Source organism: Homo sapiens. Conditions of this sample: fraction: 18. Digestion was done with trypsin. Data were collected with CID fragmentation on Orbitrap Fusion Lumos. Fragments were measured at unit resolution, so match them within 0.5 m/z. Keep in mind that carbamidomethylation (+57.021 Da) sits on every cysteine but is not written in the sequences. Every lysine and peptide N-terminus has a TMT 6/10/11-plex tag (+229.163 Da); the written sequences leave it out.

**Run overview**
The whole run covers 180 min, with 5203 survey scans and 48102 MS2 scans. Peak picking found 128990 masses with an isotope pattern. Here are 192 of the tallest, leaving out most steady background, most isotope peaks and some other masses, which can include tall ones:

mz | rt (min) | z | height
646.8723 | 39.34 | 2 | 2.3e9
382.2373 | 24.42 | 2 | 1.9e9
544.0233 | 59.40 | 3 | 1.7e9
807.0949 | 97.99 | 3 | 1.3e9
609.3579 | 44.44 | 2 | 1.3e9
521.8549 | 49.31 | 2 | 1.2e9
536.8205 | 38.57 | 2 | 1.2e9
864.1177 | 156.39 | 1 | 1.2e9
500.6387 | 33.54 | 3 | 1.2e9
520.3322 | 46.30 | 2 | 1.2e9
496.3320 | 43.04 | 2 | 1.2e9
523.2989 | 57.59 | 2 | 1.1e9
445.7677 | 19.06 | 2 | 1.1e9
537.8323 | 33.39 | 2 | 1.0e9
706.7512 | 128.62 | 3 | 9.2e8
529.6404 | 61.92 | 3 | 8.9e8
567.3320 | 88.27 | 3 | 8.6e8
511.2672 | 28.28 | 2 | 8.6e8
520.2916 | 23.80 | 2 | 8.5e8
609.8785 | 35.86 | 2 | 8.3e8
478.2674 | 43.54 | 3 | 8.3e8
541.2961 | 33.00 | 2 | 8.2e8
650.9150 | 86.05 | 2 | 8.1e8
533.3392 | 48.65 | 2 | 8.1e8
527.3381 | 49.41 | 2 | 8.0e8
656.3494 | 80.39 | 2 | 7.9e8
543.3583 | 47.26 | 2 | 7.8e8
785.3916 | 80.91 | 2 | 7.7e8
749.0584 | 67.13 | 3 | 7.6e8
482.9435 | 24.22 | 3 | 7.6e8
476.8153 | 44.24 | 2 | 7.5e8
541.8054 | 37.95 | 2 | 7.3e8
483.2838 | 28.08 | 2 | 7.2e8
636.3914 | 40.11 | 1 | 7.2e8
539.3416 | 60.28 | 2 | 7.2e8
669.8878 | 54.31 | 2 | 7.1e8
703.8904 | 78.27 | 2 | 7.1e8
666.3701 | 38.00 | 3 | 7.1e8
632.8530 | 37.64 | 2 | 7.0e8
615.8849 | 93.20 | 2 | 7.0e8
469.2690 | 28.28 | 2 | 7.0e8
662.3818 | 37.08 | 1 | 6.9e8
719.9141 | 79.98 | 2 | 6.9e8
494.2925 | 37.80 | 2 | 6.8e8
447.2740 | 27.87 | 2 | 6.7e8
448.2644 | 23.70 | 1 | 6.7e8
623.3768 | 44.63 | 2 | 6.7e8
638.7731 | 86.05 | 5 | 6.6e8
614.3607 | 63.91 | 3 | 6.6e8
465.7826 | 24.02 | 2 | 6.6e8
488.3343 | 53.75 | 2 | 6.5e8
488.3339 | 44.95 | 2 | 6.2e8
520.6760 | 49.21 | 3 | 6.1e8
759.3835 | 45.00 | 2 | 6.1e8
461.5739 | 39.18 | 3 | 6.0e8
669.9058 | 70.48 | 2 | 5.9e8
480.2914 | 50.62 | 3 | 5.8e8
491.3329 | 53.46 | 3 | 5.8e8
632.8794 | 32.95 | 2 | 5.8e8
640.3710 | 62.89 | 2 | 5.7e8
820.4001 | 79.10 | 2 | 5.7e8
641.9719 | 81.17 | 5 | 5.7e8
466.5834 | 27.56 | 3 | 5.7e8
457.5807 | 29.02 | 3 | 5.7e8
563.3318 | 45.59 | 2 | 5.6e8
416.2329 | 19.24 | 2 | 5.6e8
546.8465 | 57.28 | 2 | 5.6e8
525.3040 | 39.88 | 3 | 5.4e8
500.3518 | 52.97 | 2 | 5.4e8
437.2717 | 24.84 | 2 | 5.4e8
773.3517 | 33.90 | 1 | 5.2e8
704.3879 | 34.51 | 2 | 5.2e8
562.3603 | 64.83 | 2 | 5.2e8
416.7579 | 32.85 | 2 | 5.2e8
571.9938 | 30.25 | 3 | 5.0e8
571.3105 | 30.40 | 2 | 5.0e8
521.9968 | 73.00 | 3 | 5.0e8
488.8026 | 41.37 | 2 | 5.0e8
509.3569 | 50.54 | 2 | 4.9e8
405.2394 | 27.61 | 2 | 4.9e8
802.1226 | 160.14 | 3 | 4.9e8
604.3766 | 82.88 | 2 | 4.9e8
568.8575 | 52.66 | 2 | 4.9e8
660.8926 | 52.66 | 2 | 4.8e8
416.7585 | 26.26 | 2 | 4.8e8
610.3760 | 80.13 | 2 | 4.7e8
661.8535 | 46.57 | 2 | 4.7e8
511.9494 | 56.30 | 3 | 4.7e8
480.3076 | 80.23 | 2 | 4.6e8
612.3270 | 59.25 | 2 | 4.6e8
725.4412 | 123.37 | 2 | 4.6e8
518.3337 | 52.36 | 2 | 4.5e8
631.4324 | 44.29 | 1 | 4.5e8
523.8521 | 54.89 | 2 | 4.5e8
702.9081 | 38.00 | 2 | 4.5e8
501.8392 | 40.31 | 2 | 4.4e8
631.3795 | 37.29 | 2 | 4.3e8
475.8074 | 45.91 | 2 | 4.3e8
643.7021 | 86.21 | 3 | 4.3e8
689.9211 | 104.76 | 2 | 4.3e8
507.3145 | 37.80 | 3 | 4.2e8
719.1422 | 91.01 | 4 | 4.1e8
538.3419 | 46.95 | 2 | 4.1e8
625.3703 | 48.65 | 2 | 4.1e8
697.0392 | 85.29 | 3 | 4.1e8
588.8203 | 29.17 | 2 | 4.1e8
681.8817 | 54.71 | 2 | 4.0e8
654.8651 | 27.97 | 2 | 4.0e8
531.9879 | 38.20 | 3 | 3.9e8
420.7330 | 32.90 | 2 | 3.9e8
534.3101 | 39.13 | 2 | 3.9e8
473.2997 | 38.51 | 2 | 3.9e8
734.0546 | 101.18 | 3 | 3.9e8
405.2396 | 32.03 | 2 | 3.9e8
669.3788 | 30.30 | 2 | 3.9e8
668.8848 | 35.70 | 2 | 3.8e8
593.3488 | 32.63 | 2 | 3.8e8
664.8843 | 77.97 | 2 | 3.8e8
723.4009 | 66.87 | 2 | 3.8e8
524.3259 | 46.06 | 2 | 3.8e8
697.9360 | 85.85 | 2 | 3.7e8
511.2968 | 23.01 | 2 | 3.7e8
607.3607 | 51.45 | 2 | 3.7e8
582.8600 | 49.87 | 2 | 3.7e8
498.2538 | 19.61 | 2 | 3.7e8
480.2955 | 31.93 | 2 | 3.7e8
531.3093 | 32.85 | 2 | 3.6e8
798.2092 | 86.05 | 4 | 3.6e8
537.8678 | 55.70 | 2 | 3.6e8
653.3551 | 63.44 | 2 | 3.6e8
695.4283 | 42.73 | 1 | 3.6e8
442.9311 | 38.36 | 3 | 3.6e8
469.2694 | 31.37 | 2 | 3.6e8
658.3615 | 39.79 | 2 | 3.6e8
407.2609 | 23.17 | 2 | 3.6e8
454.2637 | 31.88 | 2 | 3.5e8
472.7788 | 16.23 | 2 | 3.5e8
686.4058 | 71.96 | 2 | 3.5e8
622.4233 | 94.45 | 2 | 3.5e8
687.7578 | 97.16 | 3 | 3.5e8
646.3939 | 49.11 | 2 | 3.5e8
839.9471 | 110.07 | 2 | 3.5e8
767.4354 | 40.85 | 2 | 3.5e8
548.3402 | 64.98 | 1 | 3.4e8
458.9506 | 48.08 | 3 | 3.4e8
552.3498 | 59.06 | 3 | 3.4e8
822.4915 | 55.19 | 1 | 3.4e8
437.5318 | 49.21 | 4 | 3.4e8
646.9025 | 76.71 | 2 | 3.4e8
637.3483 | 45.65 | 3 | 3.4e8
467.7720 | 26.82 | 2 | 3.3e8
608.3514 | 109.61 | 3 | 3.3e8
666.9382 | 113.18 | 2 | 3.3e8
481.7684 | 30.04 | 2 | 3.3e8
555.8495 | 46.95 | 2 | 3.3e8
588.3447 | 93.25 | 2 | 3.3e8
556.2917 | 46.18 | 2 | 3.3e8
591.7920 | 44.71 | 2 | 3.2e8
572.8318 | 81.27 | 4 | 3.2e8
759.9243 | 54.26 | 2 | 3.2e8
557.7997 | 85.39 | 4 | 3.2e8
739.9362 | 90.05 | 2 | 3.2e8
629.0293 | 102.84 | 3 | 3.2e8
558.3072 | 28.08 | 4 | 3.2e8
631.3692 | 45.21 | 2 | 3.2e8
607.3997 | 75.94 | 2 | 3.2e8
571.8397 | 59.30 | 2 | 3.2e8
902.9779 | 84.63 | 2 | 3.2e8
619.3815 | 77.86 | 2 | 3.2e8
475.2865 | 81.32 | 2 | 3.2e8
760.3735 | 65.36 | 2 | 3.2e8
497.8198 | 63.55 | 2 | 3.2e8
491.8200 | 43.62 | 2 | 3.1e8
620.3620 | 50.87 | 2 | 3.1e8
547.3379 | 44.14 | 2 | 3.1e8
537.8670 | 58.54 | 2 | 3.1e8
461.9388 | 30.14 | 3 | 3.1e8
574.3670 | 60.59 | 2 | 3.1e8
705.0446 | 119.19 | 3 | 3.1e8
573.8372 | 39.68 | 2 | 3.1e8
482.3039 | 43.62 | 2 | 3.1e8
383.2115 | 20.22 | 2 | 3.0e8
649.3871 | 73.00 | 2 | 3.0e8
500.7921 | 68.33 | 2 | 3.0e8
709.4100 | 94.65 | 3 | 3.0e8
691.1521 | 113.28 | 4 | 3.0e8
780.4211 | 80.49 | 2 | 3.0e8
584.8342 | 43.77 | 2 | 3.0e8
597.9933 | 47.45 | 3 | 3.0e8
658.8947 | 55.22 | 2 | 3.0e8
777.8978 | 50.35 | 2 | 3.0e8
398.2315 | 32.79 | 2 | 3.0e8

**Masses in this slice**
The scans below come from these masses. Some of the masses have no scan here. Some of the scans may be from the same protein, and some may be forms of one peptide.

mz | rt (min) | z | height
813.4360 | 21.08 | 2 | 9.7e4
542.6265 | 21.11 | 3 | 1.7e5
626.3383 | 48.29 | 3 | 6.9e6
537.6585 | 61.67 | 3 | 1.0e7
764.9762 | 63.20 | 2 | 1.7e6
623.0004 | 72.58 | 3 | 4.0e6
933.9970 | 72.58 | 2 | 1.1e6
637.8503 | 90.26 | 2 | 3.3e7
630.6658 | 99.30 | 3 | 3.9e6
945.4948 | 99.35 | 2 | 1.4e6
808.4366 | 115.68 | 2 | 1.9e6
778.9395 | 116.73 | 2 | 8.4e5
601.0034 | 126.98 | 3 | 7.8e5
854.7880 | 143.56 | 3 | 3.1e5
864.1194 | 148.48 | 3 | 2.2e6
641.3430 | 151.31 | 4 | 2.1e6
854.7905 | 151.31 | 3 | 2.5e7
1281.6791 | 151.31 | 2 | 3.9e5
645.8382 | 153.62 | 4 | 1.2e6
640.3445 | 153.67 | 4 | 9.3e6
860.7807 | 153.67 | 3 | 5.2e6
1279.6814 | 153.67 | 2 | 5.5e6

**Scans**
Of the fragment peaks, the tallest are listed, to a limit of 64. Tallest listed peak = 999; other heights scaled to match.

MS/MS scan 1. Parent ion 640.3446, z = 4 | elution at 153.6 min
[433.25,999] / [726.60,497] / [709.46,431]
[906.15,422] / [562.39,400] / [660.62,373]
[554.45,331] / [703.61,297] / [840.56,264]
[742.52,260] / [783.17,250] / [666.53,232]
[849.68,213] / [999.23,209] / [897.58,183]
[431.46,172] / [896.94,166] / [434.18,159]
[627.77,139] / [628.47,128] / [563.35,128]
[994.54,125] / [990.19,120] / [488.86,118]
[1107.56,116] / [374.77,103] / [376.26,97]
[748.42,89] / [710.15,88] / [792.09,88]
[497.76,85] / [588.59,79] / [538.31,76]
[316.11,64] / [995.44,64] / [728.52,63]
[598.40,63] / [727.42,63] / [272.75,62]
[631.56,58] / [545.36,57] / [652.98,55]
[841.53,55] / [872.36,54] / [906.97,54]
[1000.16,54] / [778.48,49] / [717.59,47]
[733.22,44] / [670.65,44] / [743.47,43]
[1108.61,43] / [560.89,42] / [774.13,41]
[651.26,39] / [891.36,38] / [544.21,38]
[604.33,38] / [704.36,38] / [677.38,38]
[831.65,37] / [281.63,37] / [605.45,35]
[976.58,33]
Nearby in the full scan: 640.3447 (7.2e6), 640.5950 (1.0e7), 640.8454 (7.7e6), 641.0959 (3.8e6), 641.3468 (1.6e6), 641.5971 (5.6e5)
What each peak is:
376.26,y1 +K
433.25,y2 +G
562.39,y3 +E
748.42,y4 +W
374.77,y4^2
431.46,y5^2 +L
976.58,y6 +D
488.86,y6^2
538.31,y7^2 +V
652.98,y9^2 +QT
726.60,y10^2 +F
677.38,b4
778.48,b5 +T
994.54,b7 +TD
497.76,b7^2
1107.56,b8 +I
554.45,b8^2
627.77,b9^2 +F
742.52,b11^2 +QT
792.09,b12^2 +V
849.68,b13^2 +D
906.15,b14^2 +L
999.23,b15^2 +W
896.94,b14-H2O^2
783.17,y11^2 or b12-H2O^2
840.56,y12^2 or b13-H2O^2
990.19,b15-H2O^2 or y15-NH3^2
434.18,y2 isotope
995.44,b7 isotope
1108.61,b8 isotope
Sequence: YGINTTDIFQTVDLWEGK
P(correct): 99%
From: Transgelin-2 (TAGLN2, P37802)

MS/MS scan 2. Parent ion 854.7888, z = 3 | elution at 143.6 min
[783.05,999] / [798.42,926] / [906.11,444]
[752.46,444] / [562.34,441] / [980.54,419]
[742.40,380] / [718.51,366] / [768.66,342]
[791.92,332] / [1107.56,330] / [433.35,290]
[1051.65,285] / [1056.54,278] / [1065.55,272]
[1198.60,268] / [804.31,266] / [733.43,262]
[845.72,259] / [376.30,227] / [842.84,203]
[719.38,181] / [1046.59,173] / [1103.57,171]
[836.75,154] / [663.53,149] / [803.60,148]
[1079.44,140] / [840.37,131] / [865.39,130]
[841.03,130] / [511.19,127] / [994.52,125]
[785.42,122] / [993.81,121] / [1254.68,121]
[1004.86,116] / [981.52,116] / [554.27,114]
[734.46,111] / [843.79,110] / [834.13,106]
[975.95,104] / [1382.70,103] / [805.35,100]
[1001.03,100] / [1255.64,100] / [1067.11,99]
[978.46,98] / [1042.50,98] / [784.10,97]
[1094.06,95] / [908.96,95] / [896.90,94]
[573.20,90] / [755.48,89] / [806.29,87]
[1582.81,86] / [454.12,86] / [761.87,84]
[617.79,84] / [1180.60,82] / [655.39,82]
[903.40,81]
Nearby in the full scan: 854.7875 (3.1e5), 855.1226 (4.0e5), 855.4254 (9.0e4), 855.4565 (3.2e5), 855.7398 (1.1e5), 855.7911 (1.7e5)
Relative to scan 1, this peptide measures about 4.00 Da heavier. Recurring here: scan 1's b7, b8, b11^2, b12^2, b14^2, y1, y2 and y3. Moved by the same mass: that scan's y4 to 752.46, y6 to 980.54.
What each peak is:
376.30,y1 +K
433.35,y2 +G
562.34,y3 +E
752.46,y4 +W[+3.9949]
865.39,y5 +L
980.54,y6 +D
1180.60,y8 +TV
785.42,y11^2 +IFQ
994.52,b7
1107.56,b8 +I
1254.68,b9 +F
1382.70,b10 +Q
742.40,b11^2 +T
1582.81,b12 +V
791.92,b12^2
906.11,b14^2 +DL
1065.55,b16^2 +W[+3.9949]E
1094.06,b17^2 +G
733.43,b11-H2O^2
783.05,b12-H2O^2
981.52,y6 isotope
1255.64,b9 isotope
Sequence: YGINTTDIFQTVDLW[+3.9949]EGK
P(correct): 90%
From: Transgelin-2 (TAGLN2, P37802)

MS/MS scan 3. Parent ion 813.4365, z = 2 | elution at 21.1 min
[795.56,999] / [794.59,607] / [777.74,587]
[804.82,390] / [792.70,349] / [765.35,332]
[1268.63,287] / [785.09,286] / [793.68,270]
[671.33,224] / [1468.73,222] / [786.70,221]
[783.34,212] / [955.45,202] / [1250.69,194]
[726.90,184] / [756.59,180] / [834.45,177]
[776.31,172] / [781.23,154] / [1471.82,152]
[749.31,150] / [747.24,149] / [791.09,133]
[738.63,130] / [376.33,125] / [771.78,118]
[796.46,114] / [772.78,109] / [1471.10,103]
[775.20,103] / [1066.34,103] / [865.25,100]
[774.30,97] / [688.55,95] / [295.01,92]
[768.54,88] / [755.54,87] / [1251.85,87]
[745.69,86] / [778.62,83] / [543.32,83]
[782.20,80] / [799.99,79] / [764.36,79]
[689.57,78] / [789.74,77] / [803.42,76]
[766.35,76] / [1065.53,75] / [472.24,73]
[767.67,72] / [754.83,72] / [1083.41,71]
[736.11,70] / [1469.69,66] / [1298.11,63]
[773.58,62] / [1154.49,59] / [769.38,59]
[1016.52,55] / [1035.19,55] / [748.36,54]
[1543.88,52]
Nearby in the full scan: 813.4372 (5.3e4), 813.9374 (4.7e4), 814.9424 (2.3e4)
What each peak is:
376.33,y1 +K
955.45,y6
1154.49,y8 +AQ
1268.63,y9 +N
472.24,b2 +QN
543.32,b3 +A
671.33,b4 +Q
834.45,b5 +Y
1250.69,b9
1065.53,y7-H2O
804.82,prec-H2O^2
1251.85,b9 isotope
Sequence: QNAQYSNSQK
P(correct): 99%
From: CASP8-associated protein 2 (CASP8AP2, Q9UKL3)

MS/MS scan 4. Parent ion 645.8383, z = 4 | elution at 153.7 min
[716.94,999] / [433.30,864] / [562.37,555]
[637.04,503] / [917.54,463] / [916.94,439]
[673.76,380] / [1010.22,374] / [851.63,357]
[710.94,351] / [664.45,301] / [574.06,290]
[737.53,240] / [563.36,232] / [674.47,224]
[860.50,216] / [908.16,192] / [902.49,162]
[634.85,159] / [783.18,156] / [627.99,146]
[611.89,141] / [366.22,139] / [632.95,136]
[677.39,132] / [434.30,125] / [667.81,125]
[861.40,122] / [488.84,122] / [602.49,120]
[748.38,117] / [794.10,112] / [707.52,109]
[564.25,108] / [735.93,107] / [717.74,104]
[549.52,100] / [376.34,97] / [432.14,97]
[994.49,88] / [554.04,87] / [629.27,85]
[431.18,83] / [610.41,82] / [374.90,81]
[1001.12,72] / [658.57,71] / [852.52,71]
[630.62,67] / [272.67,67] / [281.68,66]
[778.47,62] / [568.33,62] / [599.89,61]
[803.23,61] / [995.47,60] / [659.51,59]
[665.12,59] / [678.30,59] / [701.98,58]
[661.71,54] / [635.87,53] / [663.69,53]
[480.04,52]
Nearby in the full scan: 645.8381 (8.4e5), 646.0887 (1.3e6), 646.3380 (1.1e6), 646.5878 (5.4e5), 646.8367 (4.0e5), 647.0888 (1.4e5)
Against scan 1, this peptide measures about 21.97 Da heavier. Shared peaks include scan 1's b5, b7, b9^2, y1, y2, y3, y4 and y4^2. Moved by the same mass, divided by the ion's charge: scan 1's b13^2 to 860.50, b14^2 to 916.94, b15^2 to 1010.22, y7^2 to 549.52, y10^2 to 737.53.
What each peak is:
376.34,y1 +K
433.30,y2 +G
562.37,y3 +E
281.68,y3^2
748.38,y4 +W
374.90,y4^2
549.52,y7^2 +VD[+21.9819]L
599.89,y8^2 +T
737.53,y10^2 +FQ
794.10,y11^2 +I
851.63,y12^2 +D
677.39,b4
778.47,b5 +T
994.49,b7 +TD
627.99,b9^2 +IF
860.50,b13^2
916.94,b14^2 +L
1010.22,b15^2 +W
783.18,b12-H2O^2
908.16,b14-H2O^2
434.30,y2 isotope
678.30,b4 isotope
995.47,b7 isotope
Sequence: YGINTTDIFQTVDLWEGK plus a sodium ion in place of a proton (+21.982 Da), site not determined
P(correct): 90%
From: Transgelin-2 (TAGLN2, P37802)

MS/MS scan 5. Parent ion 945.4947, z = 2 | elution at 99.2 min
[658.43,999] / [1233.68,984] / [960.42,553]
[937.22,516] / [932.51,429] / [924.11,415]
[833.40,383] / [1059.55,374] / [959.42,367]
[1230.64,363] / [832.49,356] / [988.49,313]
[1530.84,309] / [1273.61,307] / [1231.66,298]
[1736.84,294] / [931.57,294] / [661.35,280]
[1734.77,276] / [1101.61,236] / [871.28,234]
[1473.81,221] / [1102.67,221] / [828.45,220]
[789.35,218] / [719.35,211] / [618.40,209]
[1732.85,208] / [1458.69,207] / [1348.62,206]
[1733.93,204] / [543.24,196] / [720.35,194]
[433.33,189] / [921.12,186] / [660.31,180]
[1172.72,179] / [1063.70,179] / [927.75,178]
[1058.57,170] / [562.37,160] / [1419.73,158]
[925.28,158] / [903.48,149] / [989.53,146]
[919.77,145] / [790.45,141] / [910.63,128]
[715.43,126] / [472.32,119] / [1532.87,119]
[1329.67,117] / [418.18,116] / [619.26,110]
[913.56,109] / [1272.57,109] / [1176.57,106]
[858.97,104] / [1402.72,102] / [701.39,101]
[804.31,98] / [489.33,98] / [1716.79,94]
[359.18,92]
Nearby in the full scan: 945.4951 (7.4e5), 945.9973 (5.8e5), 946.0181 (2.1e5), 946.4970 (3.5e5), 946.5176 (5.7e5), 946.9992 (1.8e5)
What each peak is:
418.18,y3 +NER
660.31,y5 +LE
789.35,y6 +E
959.42,y8 +GL
1058.57,y9 +V
1272.57,y11 +TL
489.33,b2 +MQ
618.40,b3 +E
719.35,b4 +T
832.49,b5 +L
931.57,b6 +V
988.49,b7 +G
1101.61,b8 +L
1230.64,b9 +E
472.32,b2-NH3
913.56,b6-H2O
903.48,a6
701.39,b4-H2O or y12^2
619.26,b3 isotope
790.45,y6 isotope
989.53,b7 isotope
1231.66,b9 isotope
Sequence: MQETLVGLELENER
P(correct): 99%
From: Mitotic spindle assembly checkpoint protein MAD1 (MAD1L1, Q9Y6D9)

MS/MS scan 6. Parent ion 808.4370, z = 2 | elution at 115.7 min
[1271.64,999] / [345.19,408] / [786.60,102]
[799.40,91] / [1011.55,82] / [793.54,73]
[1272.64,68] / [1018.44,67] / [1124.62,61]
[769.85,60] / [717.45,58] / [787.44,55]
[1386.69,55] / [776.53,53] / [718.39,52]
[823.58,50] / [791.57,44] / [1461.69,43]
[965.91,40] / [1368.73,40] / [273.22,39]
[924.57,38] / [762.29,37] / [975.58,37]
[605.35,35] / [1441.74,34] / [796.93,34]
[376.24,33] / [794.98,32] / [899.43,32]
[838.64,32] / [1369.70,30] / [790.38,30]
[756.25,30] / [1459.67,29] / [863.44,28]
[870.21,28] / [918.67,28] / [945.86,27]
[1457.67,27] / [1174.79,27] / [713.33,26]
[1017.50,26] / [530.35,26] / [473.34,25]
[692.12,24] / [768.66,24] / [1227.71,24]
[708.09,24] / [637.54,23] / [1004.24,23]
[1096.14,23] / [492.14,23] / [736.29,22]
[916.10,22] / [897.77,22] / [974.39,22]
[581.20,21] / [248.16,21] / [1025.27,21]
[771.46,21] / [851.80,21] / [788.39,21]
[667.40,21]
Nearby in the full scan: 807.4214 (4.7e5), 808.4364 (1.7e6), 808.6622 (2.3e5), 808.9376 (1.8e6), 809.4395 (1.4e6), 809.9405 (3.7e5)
What each peak is:
823.58,y6
924.57,y7 +T
1011.55,y8 +S
1124.62,y9 +L
1271.64,y10 +F
345.19,b1 +N[+0.9840]
605.35,b3 +FL
793.54,b5 +ST
1441.74,b10
799.40,prec-H2O^2
1272.64,y10 isotope
Sequence: N[+0.9840]FLSTPQFLYR
P(correct): 99%
From: Derlin-1 (DERL1, Q9BUN8)

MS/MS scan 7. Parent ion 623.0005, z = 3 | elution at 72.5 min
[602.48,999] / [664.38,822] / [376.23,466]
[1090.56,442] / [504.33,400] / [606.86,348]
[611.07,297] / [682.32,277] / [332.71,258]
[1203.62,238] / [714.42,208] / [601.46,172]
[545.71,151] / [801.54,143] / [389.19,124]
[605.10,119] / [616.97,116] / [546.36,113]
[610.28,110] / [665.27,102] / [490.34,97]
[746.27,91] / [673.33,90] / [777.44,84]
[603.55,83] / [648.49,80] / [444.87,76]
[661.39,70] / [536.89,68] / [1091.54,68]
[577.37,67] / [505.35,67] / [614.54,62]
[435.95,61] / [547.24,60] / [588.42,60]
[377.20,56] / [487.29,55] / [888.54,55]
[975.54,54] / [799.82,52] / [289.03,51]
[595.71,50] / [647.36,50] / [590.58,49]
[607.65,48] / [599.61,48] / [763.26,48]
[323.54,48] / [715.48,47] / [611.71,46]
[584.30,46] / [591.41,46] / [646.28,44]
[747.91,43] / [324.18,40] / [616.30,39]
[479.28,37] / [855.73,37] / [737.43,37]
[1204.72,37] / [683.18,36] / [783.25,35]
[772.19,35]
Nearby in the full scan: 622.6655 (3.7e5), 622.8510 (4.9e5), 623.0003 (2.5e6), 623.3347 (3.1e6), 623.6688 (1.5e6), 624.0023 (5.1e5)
What each peak is:
376.23,y1 +K
504.33,y2 +Q
664.38,y3 +C
332.71,y3^2
777.44,y4 +I
389.19,y4^2
490.34,y6^2 +SD
577.37,y8^2 +SS
601.46,b3 +EEI
714.42,b4 +L
801.54,b5 +S
888.54,b6 +S
444.87,b6^2
975.54,b7 +S
1090.56,b8 +D
545.71,b8^2
1203.62,b9 +I
602.48,b9^2
682.32,b10^2 +C
487.29,y2-NH3
647.36,y3-NH3
479.28,b7-H2O^2
673.33,b10-H2O^2
737.43,b11-H2O^2
616.97,prec-H2O^3
377.20,y1 isotope
505.35,y2 isotope
665.27,y3 isotope
715.48,b4 isotope
1091.54,b8 isotope
1204.72,b9 isotope
Sequence: EEILSSSDICQK
P(correct): 99%
From: Mismatch repair endonuclease PMS2 (PMS2, P54278)

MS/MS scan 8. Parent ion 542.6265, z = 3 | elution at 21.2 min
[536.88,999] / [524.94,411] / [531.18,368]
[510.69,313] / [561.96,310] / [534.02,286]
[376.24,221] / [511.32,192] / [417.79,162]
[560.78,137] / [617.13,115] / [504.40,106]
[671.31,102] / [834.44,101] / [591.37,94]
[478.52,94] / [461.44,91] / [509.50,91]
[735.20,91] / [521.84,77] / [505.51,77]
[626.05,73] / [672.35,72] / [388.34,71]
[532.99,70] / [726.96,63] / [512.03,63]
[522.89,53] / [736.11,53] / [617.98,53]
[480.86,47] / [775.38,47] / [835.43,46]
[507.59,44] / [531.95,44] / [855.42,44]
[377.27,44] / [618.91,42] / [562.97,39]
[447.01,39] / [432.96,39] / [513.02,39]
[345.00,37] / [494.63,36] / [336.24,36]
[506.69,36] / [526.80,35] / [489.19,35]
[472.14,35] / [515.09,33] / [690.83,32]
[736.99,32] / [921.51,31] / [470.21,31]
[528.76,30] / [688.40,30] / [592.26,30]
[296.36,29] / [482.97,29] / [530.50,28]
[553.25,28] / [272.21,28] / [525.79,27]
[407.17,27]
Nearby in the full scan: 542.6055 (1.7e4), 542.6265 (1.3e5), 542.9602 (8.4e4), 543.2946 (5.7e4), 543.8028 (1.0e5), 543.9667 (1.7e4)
The same neutral mass as scan 3, in a different charge state and at about the same time. The peaks in common include scan 3's b4, b5 and y1.
What each peak is:
376.24,y1 +K
504.40,y2 +Q
591.37,y3 +S
478.52,y6^2 +YSN
671.31,b4
834.44,b5 +Y
417.79,b5^2
921.51,b6 +S
461.44,b6^2
561.96,b8^2 +NS
688.40,y4-NH3
509.50,b7-H2O^2
536.88,prec-H2O^3
377.27,y1 isotope
592.26,y3 isotope
835.43,b5 isotope
Sequence: QNAQYSNSQK
P(correct): 99%
From: CASP8-associated protein 2 (CASP8AP2, Q9UKL3)

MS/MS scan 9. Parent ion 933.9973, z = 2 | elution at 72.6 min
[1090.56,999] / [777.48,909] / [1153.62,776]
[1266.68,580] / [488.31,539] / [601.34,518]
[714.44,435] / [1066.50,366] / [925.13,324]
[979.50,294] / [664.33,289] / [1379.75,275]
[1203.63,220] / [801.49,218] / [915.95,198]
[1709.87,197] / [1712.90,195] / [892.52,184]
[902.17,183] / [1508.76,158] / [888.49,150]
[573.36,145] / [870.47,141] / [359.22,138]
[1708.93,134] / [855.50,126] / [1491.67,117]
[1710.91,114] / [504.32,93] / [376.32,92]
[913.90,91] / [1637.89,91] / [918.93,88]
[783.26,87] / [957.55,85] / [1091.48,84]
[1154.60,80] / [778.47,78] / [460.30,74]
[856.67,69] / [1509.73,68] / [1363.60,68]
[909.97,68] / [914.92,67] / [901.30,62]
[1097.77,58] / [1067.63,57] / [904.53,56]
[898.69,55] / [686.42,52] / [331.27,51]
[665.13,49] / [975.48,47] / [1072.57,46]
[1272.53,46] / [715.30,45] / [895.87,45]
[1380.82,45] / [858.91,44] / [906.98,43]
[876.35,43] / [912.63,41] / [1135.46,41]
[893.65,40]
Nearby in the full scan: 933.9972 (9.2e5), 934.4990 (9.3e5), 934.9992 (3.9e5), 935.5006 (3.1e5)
Same neutral mass as scan 7, in a different charge state and at about the same time. The peaks in common include that scan's b6, b7, b8, b9, y1, y2, y3 and y4.
What each peak is:
376.32,y1 +K
504.32,y2 +Q
664.33,y3 +C
777.48,y4 +I
892.52,y5 +D
979.50,y6 +S
1066.50,y7 +S
1153.62,y8 +S
1266.68,y9 +L
1379.75,y10 +I
1508.76,y11 +E
359.22,b1 +E
488.31,b2 +E
601.34,b3 +I
714.44,b4 +L
801.49,b5 +S
888.49,b6 +S
975.48,b7 +S
1090.56,b8 +D
1203.63,b9 +I
1363.60,b10 +C
1491.67,b11 +Q
1135.46,y8-H2O
870.47,b6-H2O
957.55,b7-H2O
1072.57,b8-H2O
331.27,a1
460.30,a2
573.36,a3
686.42,a4
925.13,prec-H2O^2
715.30,b4 isotope
778.47,y4 isotope
893.65,y5 isotope
1067.63,y7 isotope
1091.48,b8 isotope
1154.60,y8 isotope
1380.82,y10 isotope
1509.73,y11 isotope
Sequence: EEILSSSDICQK
P(correct): 99%
From: Mismatch repair endonuclease PMS2 (PMS2, P54278)

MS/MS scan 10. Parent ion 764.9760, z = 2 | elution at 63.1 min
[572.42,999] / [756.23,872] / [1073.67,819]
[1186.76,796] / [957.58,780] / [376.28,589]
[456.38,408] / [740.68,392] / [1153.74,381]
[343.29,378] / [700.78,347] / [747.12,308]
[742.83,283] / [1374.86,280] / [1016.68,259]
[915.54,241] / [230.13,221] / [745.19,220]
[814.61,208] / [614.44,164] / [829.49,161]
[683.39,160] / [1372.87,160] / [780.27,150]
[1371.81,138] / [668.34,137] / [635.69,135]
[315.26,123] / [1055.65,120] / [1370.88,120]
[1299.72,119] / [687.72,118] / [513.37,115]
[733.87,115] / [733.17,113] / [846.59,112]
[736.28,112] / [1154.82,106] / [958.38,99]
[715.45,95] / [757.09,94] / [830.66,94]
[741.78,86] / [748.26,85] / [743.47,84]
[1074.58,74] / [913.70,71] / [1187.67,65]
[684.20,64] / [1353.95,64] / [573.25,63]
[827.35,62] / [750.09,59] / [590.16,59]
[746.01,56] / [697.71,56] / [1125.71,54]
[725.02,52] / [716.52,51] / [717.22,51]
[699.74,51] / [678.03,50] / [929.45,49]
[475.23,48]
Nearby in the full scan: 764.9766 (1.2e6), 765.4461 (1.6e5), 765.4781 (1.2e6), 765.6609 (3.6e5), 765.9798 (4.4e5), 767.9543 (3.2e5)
What each peak is:
376.28,y1 +K
475.23,y2 +V
572.42,y3 +P
814.61,y5 +NQ
915.54,y6 +T
1016.68,y7 +T
1073.67,y8 +G
1186.76,y9 +I
343.29,b1 +I
456.38,b2 +I
513.37,b3 +G
614.44,b4 +T
715.45,b5 +T
829.49,b6 +N
957.58,b7 +Q
1153.74,b9 +PV
683.39,y4-NH3
1055.65,y8-H2O
315.26,a1
1125.71,a9
756.23,prec-H2O^2
573.25,y3 isotope
684.20,y4-NH3 isotope
716.52,b5 isotope
830.66,b6 isotope
958.38,b7 isotope
1074.58,y8 isotope
1154.82,b9 isotope
1187.67,y9 isotope
Sequence: IIGTTNQPVK
P(correct): 99%
From: Neuron navigator 1 (NAV1, Q8NEY1)

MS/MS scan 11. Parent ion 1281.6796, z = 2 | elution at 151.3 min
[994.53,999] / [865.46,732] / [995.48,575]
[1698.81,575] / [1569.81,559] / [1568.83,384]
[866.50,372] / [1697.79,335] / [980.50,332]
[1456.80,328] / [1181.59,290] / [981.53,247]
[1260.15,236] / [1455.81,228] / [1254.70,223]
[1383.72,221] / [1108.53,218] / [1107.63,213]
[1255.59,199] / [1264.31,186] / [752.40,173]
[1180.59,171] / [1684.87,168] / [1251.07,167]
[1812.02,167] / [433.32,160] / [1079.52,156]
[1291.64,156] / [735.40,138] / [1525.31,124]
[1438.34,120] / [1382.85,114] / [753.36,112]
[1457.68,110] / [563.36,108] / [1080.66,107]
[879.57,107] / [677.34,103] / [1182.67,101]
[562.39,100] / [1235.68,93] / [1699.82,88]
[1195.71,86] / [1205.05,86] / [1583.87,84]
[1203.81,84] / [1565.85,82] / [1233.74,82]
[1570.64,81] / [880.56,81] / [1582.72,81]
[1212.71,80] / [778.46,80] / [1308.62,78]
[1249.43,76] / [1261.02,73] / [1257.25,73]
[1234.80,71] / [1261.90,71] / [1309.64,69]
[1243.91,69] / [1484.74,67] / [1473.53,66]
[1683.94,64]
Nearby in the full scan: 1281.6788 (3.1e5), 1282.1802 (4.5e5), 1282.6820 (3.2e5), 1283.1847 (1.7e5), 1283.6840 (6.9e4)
Same neutral mass as scan 2, at another charge, but 8 min later. Recurring here: scan 2's b9, b12, y2, y3, y4, y5, y6 and y8.
What each peak is:
433.32,y2 +GK
562.39,y3 +E
752.40,y4 +W[+3.9949]
865.46,y5 +L
980.50,y6 +D
1079.52,y7 +V
1180.59,y8 +T
1308.62,y9 +Q
1455.81,y10 +F
1568.83,y11 +I
1683.94,y12 +D
563.36,b3 +YGI
677.34,b4 +N
778.46,b5 +T
879.57,b6 +T
994.53,b7 +D
1107.63,b8 +I
1254.70,b9 +F
1582.72,b12 +QTV
1697.79,b13 +D
735.40,y4-NH3
1291.64,y9-NH3
1565.85,b12-NH3
866.50,y5 isotope
981.53,y6 isotope
995.48,b7 isotope
1080.66,y7 isotope
1255.59,b9 isotope
1309.64,y9 isotope
1583.87,b12 isotope
Sequence: YGINTTDIFQTVDLW[+3.9949]EGK
P(correct): 90%
From: Transgelin-2 (TAGLN2, P37802)

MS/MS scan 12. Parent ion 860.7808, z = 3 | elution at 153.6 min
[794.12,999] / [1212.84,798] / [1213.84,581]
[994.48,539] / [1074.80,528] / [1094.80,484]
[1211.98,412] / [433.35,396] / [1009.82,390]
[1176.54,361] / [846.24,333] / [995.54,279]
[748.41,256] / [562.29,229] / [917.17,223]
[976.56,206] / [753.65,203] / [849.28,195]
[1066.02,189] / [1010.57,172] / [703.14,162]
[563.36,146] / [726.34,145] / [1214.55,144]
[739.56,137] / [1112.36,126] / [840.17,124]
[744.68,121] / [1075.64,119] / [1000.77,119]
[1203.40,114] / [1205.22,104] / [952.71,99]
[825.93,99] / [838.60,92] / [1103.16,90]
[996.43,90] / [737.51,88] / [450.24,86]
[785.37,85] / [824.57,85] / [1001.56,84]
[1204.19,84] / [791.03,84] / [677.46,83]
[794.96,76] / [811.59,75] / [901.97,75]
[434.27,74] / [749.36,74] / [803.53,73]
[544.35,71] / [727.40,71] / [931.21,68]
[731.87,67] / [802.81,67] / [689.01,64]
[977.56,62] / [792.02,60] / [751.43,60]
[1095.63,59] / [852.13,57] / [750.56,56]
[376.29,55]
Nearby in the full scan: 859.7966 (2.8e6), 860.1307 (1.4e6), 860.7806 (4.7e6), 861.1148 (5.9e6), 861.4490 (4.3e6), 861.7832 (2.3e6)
What each peak is: -
Sequence: unknown

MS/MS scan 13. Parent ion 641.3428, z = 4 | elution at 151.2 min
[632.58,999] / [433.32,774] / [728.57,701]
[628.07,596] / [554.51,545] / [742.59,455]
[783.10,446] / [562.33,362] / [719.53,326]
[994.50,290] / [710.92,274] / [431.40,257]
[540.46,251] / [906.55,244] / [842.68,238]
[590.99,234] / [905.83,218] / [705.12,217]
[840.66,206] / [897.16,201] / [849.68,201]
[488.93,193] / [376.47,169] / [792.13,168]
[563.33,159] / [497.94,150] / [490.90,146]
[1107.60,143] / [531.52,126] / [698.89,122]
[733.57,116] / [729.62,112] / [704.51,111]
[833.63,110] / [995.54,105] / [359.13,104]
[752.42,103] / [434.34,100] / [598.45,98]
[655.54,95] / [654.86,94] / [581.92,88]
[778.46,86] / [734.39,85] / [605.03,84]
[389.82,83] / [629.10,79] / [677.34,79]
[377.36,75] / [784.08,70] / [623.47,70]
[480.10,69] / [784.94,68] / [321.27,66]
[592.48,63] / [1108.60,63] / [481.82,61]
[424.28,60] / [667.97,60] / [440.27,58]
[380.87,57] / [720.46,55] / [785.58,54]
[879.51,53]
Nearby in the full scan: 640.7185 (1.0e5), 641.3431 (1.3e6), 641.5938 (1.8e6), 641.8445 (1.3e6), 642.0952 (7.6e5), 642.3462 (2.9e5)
The same neutral mass as scan 2, in a different charge state, but 8 min later. Recurring here: scan 2's b7, b8, b11^2, b12^2, y2, y3 and y4.
What each peak is:
433.32,y2 +GK
562.33,y3 +E
752.42,y4 +W[+3.9949]
490.90,y6^2 +DL
540.46,y7^2 +V
590.99,y8^2 +T
654.86,y9^2 +Q
728.57,y10^2 +F
842.68,y12^2 +DI
677.34,b4
778.46,b5 +T
879.51,b6 +T
440.27,b6^2
994.50,b7 +D
1107.60,b8 +I
554.51,b8^2
628.07,b9^2 +F
742.59,b11^2 +QT
792.13,b12^2 +V
849.68,b13^2 +D
719.53,y10-H2O^2
833.63,y12-H2O^2
733.57,b11-H2O^2
783.10,b12-H2O^2
840.66,b13-H2O^2
897.16,b14-H2O^2
434.34,y2 isotope
995.54,b7 isotope
1108.60,b8 isotope
Sequence: YGINTTDIFQTVDLW[+3.9949]EGK
P(correct): 90%
From: Transgelin-2 (TAGLN2, P37802)

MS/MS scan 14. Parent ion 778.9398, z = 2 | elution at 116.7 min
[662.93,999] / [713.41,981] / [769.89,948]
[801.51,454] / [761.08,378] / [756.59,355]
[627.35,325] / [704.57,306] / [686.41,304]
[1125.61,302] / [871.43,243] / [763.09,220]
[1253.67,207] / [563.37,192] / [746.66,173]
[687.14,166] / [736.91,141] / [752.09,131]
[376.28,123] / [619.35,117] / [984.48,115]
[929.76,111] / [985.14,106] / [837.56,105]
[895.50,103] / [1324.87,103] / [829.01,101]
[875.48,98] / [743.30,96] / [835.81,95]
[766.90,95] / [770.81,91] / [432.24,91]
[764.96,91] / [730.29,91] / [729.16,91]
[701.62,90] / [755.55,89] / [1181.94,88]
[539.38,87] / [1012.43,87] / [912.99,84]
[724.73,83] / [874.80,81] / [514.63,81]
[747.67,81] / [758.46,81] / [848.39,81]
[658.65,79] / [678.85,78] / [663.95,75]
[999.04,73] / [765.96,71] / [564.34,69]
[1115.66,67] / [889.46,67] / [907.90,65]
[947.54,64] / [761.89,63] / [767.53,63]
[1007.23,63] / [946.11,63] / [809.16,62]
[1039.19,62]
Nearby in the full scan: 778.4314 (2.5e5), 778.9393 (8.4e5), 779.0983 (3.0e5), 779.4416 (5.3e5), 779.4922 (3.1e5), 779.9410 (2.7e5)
What each peak is:
756.59,y7
871.43,y8 +D
984.48,y9 +L
686.41,b4
801.51,b5 +D
1012.43,b7 +PN
1125.61,b8 +L
1253.67,b9 +Q
432.24,y4 or a2
769.89,prec-H2O^2
Sequence: ETILDPNLQATL
P(correct): 99%
From: Neuron navigator 1 (NAV1, Q8NEY1)

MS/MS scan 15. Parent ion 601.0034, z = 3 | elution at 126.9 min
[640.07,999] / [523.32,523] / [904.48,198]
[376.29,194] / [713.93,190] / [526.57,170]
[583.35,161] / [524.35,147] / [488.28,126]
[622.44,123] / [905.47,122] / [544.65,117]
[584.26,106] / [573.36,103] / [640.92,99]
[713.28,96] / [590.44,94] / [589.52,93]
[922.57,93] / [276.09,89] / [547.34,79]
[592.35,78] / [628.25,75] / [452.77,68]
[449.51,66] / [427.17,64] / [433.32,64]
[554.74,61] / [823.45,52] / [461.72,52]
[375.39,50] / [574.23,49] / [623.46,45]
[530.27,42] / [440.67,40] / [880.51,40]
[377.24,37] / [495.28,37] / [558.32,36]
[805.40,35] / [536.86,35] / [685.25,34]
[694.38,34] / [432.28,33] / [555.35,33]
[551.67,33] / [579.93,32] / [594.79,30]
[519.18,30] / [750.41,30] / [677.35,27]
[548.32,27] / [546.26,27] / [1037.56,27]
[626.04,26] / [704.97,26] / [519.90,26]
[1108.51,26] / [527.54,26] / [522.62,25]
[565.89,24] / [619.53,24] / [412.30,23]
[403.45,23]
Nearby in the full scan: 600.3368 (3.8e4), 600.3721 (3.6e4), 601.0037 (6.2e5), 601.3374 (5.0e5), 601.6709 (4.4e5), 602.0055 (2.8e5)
What each peak is:
376.29,y1 +K
523.32,y2 +F
622.44,y3 +V
750.41,y4 +Q
449.51,y5^2 +F
805.40,b5
904.48,b6 +V
452.77,b6^2
526.57,b7^2 +F
590.44,b8^2 +Q
640.07,b9^2 +V
713.28,b10^2 or y10^2
524.35,y2 isotope
623.46,y3 isotope
905.47,b6 isotope
Sequence: M[+15.9949]LDEAVFQVFK
P(correct): 99%
From: Neuron navigator 1 (NAV1, Q8NEY1)

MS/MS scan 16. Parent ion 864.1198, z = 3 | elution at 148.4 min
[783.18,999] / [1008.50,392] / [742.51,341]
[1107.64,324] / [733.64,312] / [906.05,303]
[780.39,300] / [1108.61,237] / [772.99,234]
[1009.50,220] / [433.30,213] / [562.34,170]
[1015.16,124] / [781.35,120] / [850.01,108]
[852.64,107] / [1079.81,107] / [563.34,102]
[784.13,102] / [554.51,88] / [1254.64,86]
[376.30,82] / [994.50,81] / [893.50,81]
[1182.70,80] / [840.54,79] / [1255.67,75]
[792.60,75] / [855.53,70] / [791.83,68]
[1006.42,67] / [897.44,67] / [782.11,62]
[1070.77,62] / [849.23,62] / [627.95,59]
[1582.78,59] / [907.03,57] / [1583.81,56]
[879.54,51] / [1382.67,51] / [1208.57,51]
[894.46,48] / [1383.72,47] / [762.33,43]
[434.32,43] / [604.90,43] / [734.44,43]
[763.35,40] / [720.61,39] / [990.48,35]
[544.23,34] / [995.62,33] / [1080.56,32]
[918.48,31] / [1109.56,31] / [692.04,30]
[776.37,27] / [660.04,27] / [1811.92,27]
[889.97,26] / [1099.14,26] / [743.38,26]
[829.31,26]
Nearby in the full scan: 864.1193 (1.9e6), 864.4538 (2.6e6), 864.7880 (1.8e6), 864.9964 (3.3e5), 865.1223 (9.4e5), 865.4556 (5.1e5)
Relative to scan 1, the neutral mass is about 31.99 Da heavier. The peaks in common include scan 1's b7, b9^2, b12^2, b14^2, y1, y2 and y3. Moved by the same mass, divided by the ion's charge: that scan's b15^2 to 1015.16, y4 to 780.39, y6 to 1008.50.
What each peak is:
376.30,y1 +K
433.30,y2 +G
562.34,y3 +E
780.39,y4 +W[+31.9898]
893.50,y5 +L
1008.50,y6 +D
1208.57,y8 +TV
604.90,y8^2
879.54,b6
994.50,b7 +D
1254.64,b9 +IF
627.95,b9^2
1382.67,b10 +Q
692.04,b10^2
1582.78,b12 +TV
791.83,b12^2
906.05,b14^2 +DL
1015.16,b15^2 +W[+31.9898]
1079.81,b16^2 +E
762.33,y4-H2O
990.48,y6-H2O
660.04,y9-H2O^2
783.18,b12-H2O^2
840.54,b13-H2O^2
1099.14,b17-H2O^2
554.51,y7^2 or b8^2
733.64,b11-H2O^2 or y10-H2O^2
742.51,y10^2 or b11^2
1107.64,y7 or b8
434.32,y2 isotope
781.35,y4 isotope
894.46,y5 isotope
995.62,b7 isotope
1009.50,y6 isotope
1255.67,b9 isotope
1383.72,b10 isotope
1583.81,b12 isotope
Sequence: YGINTTDIFQTVDLW[+31.9898]EGK
P(correct): 90%
From: Transgelin-2 (TAGLN2, P37802)

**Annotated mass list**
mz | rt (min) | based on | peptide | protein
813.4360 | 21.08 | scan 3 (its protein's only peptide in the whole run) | QNAQYSNSQK | CASP8AP2 (rests on one peptide)
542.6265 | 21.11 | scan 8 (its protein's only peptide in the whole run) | QNAQYSNSQK | CASP8AP2 (rests on one peptide)
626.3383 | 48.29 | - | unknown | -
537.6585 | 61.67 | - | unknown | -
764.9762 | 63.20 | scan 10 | IIGTTNQPVK | NAV1
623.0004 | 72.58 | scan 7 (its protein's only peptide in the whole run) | EEILSSSDICQK | PMS2 (rests on one peptide)
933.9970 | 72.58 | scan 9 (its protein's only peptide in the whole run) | EEILSSSDICQK | PMS2 (rests on one peptide)
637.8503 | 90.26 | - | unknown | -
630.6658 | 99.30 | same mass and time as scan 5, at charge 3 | MQETLVGLELENER | MAD1L1
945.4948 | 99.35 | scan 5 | MQETLVGLELENER | MAD1L1
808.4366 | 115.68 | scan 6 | N[+0.9840]FLSTPQFLYR | DERL1
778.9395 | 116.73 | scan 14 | ETILDPNLQATL | NAV1
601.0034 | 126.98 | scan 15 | M[+15.9949]LDEAVFQVFK | NAV1
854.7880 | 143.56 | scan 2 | YGINTTDIFQTVDLW[+3.9949]EGK | TAGLN2
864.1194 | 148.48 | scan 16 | YGINTTDIFQTVDLW[+31.9898]EGK | TAGLN2
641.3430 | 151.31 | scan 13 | YGINTTDIFQTVDLW[+3.9949]EGK | TAGLN2
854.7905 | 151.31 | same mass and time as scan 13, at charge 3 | YGINTTDIFQTVDLW[+3.9949]EGK | TAGLN2
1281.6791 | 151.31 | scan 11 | YGINTTDIFQTVDLW[+3.9949]EGK | TAGLN2
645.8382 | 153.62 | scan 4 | YGINTTDIFQTVDLWEGK and a sodium ion in place of a proton (+21.982 Da), position not fixed by the fragments | TAGLN2
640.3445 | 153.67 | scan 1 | YGINTTDIFQTVDLWEGK | TAGLN2
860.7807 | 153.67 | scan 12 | unknown | -
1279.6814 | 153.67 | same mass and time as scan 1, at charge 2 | YGINTTDIFQTVDLWEGK | TAGLN2

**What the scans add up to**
- Scans 10, 14 and 15: 3 peptides of Neuron navigator 1 (NAV1, Q8NEY1). These scans cover residues 1457-1467, 1654-1663 and 1866-1877 of its 1877 residues.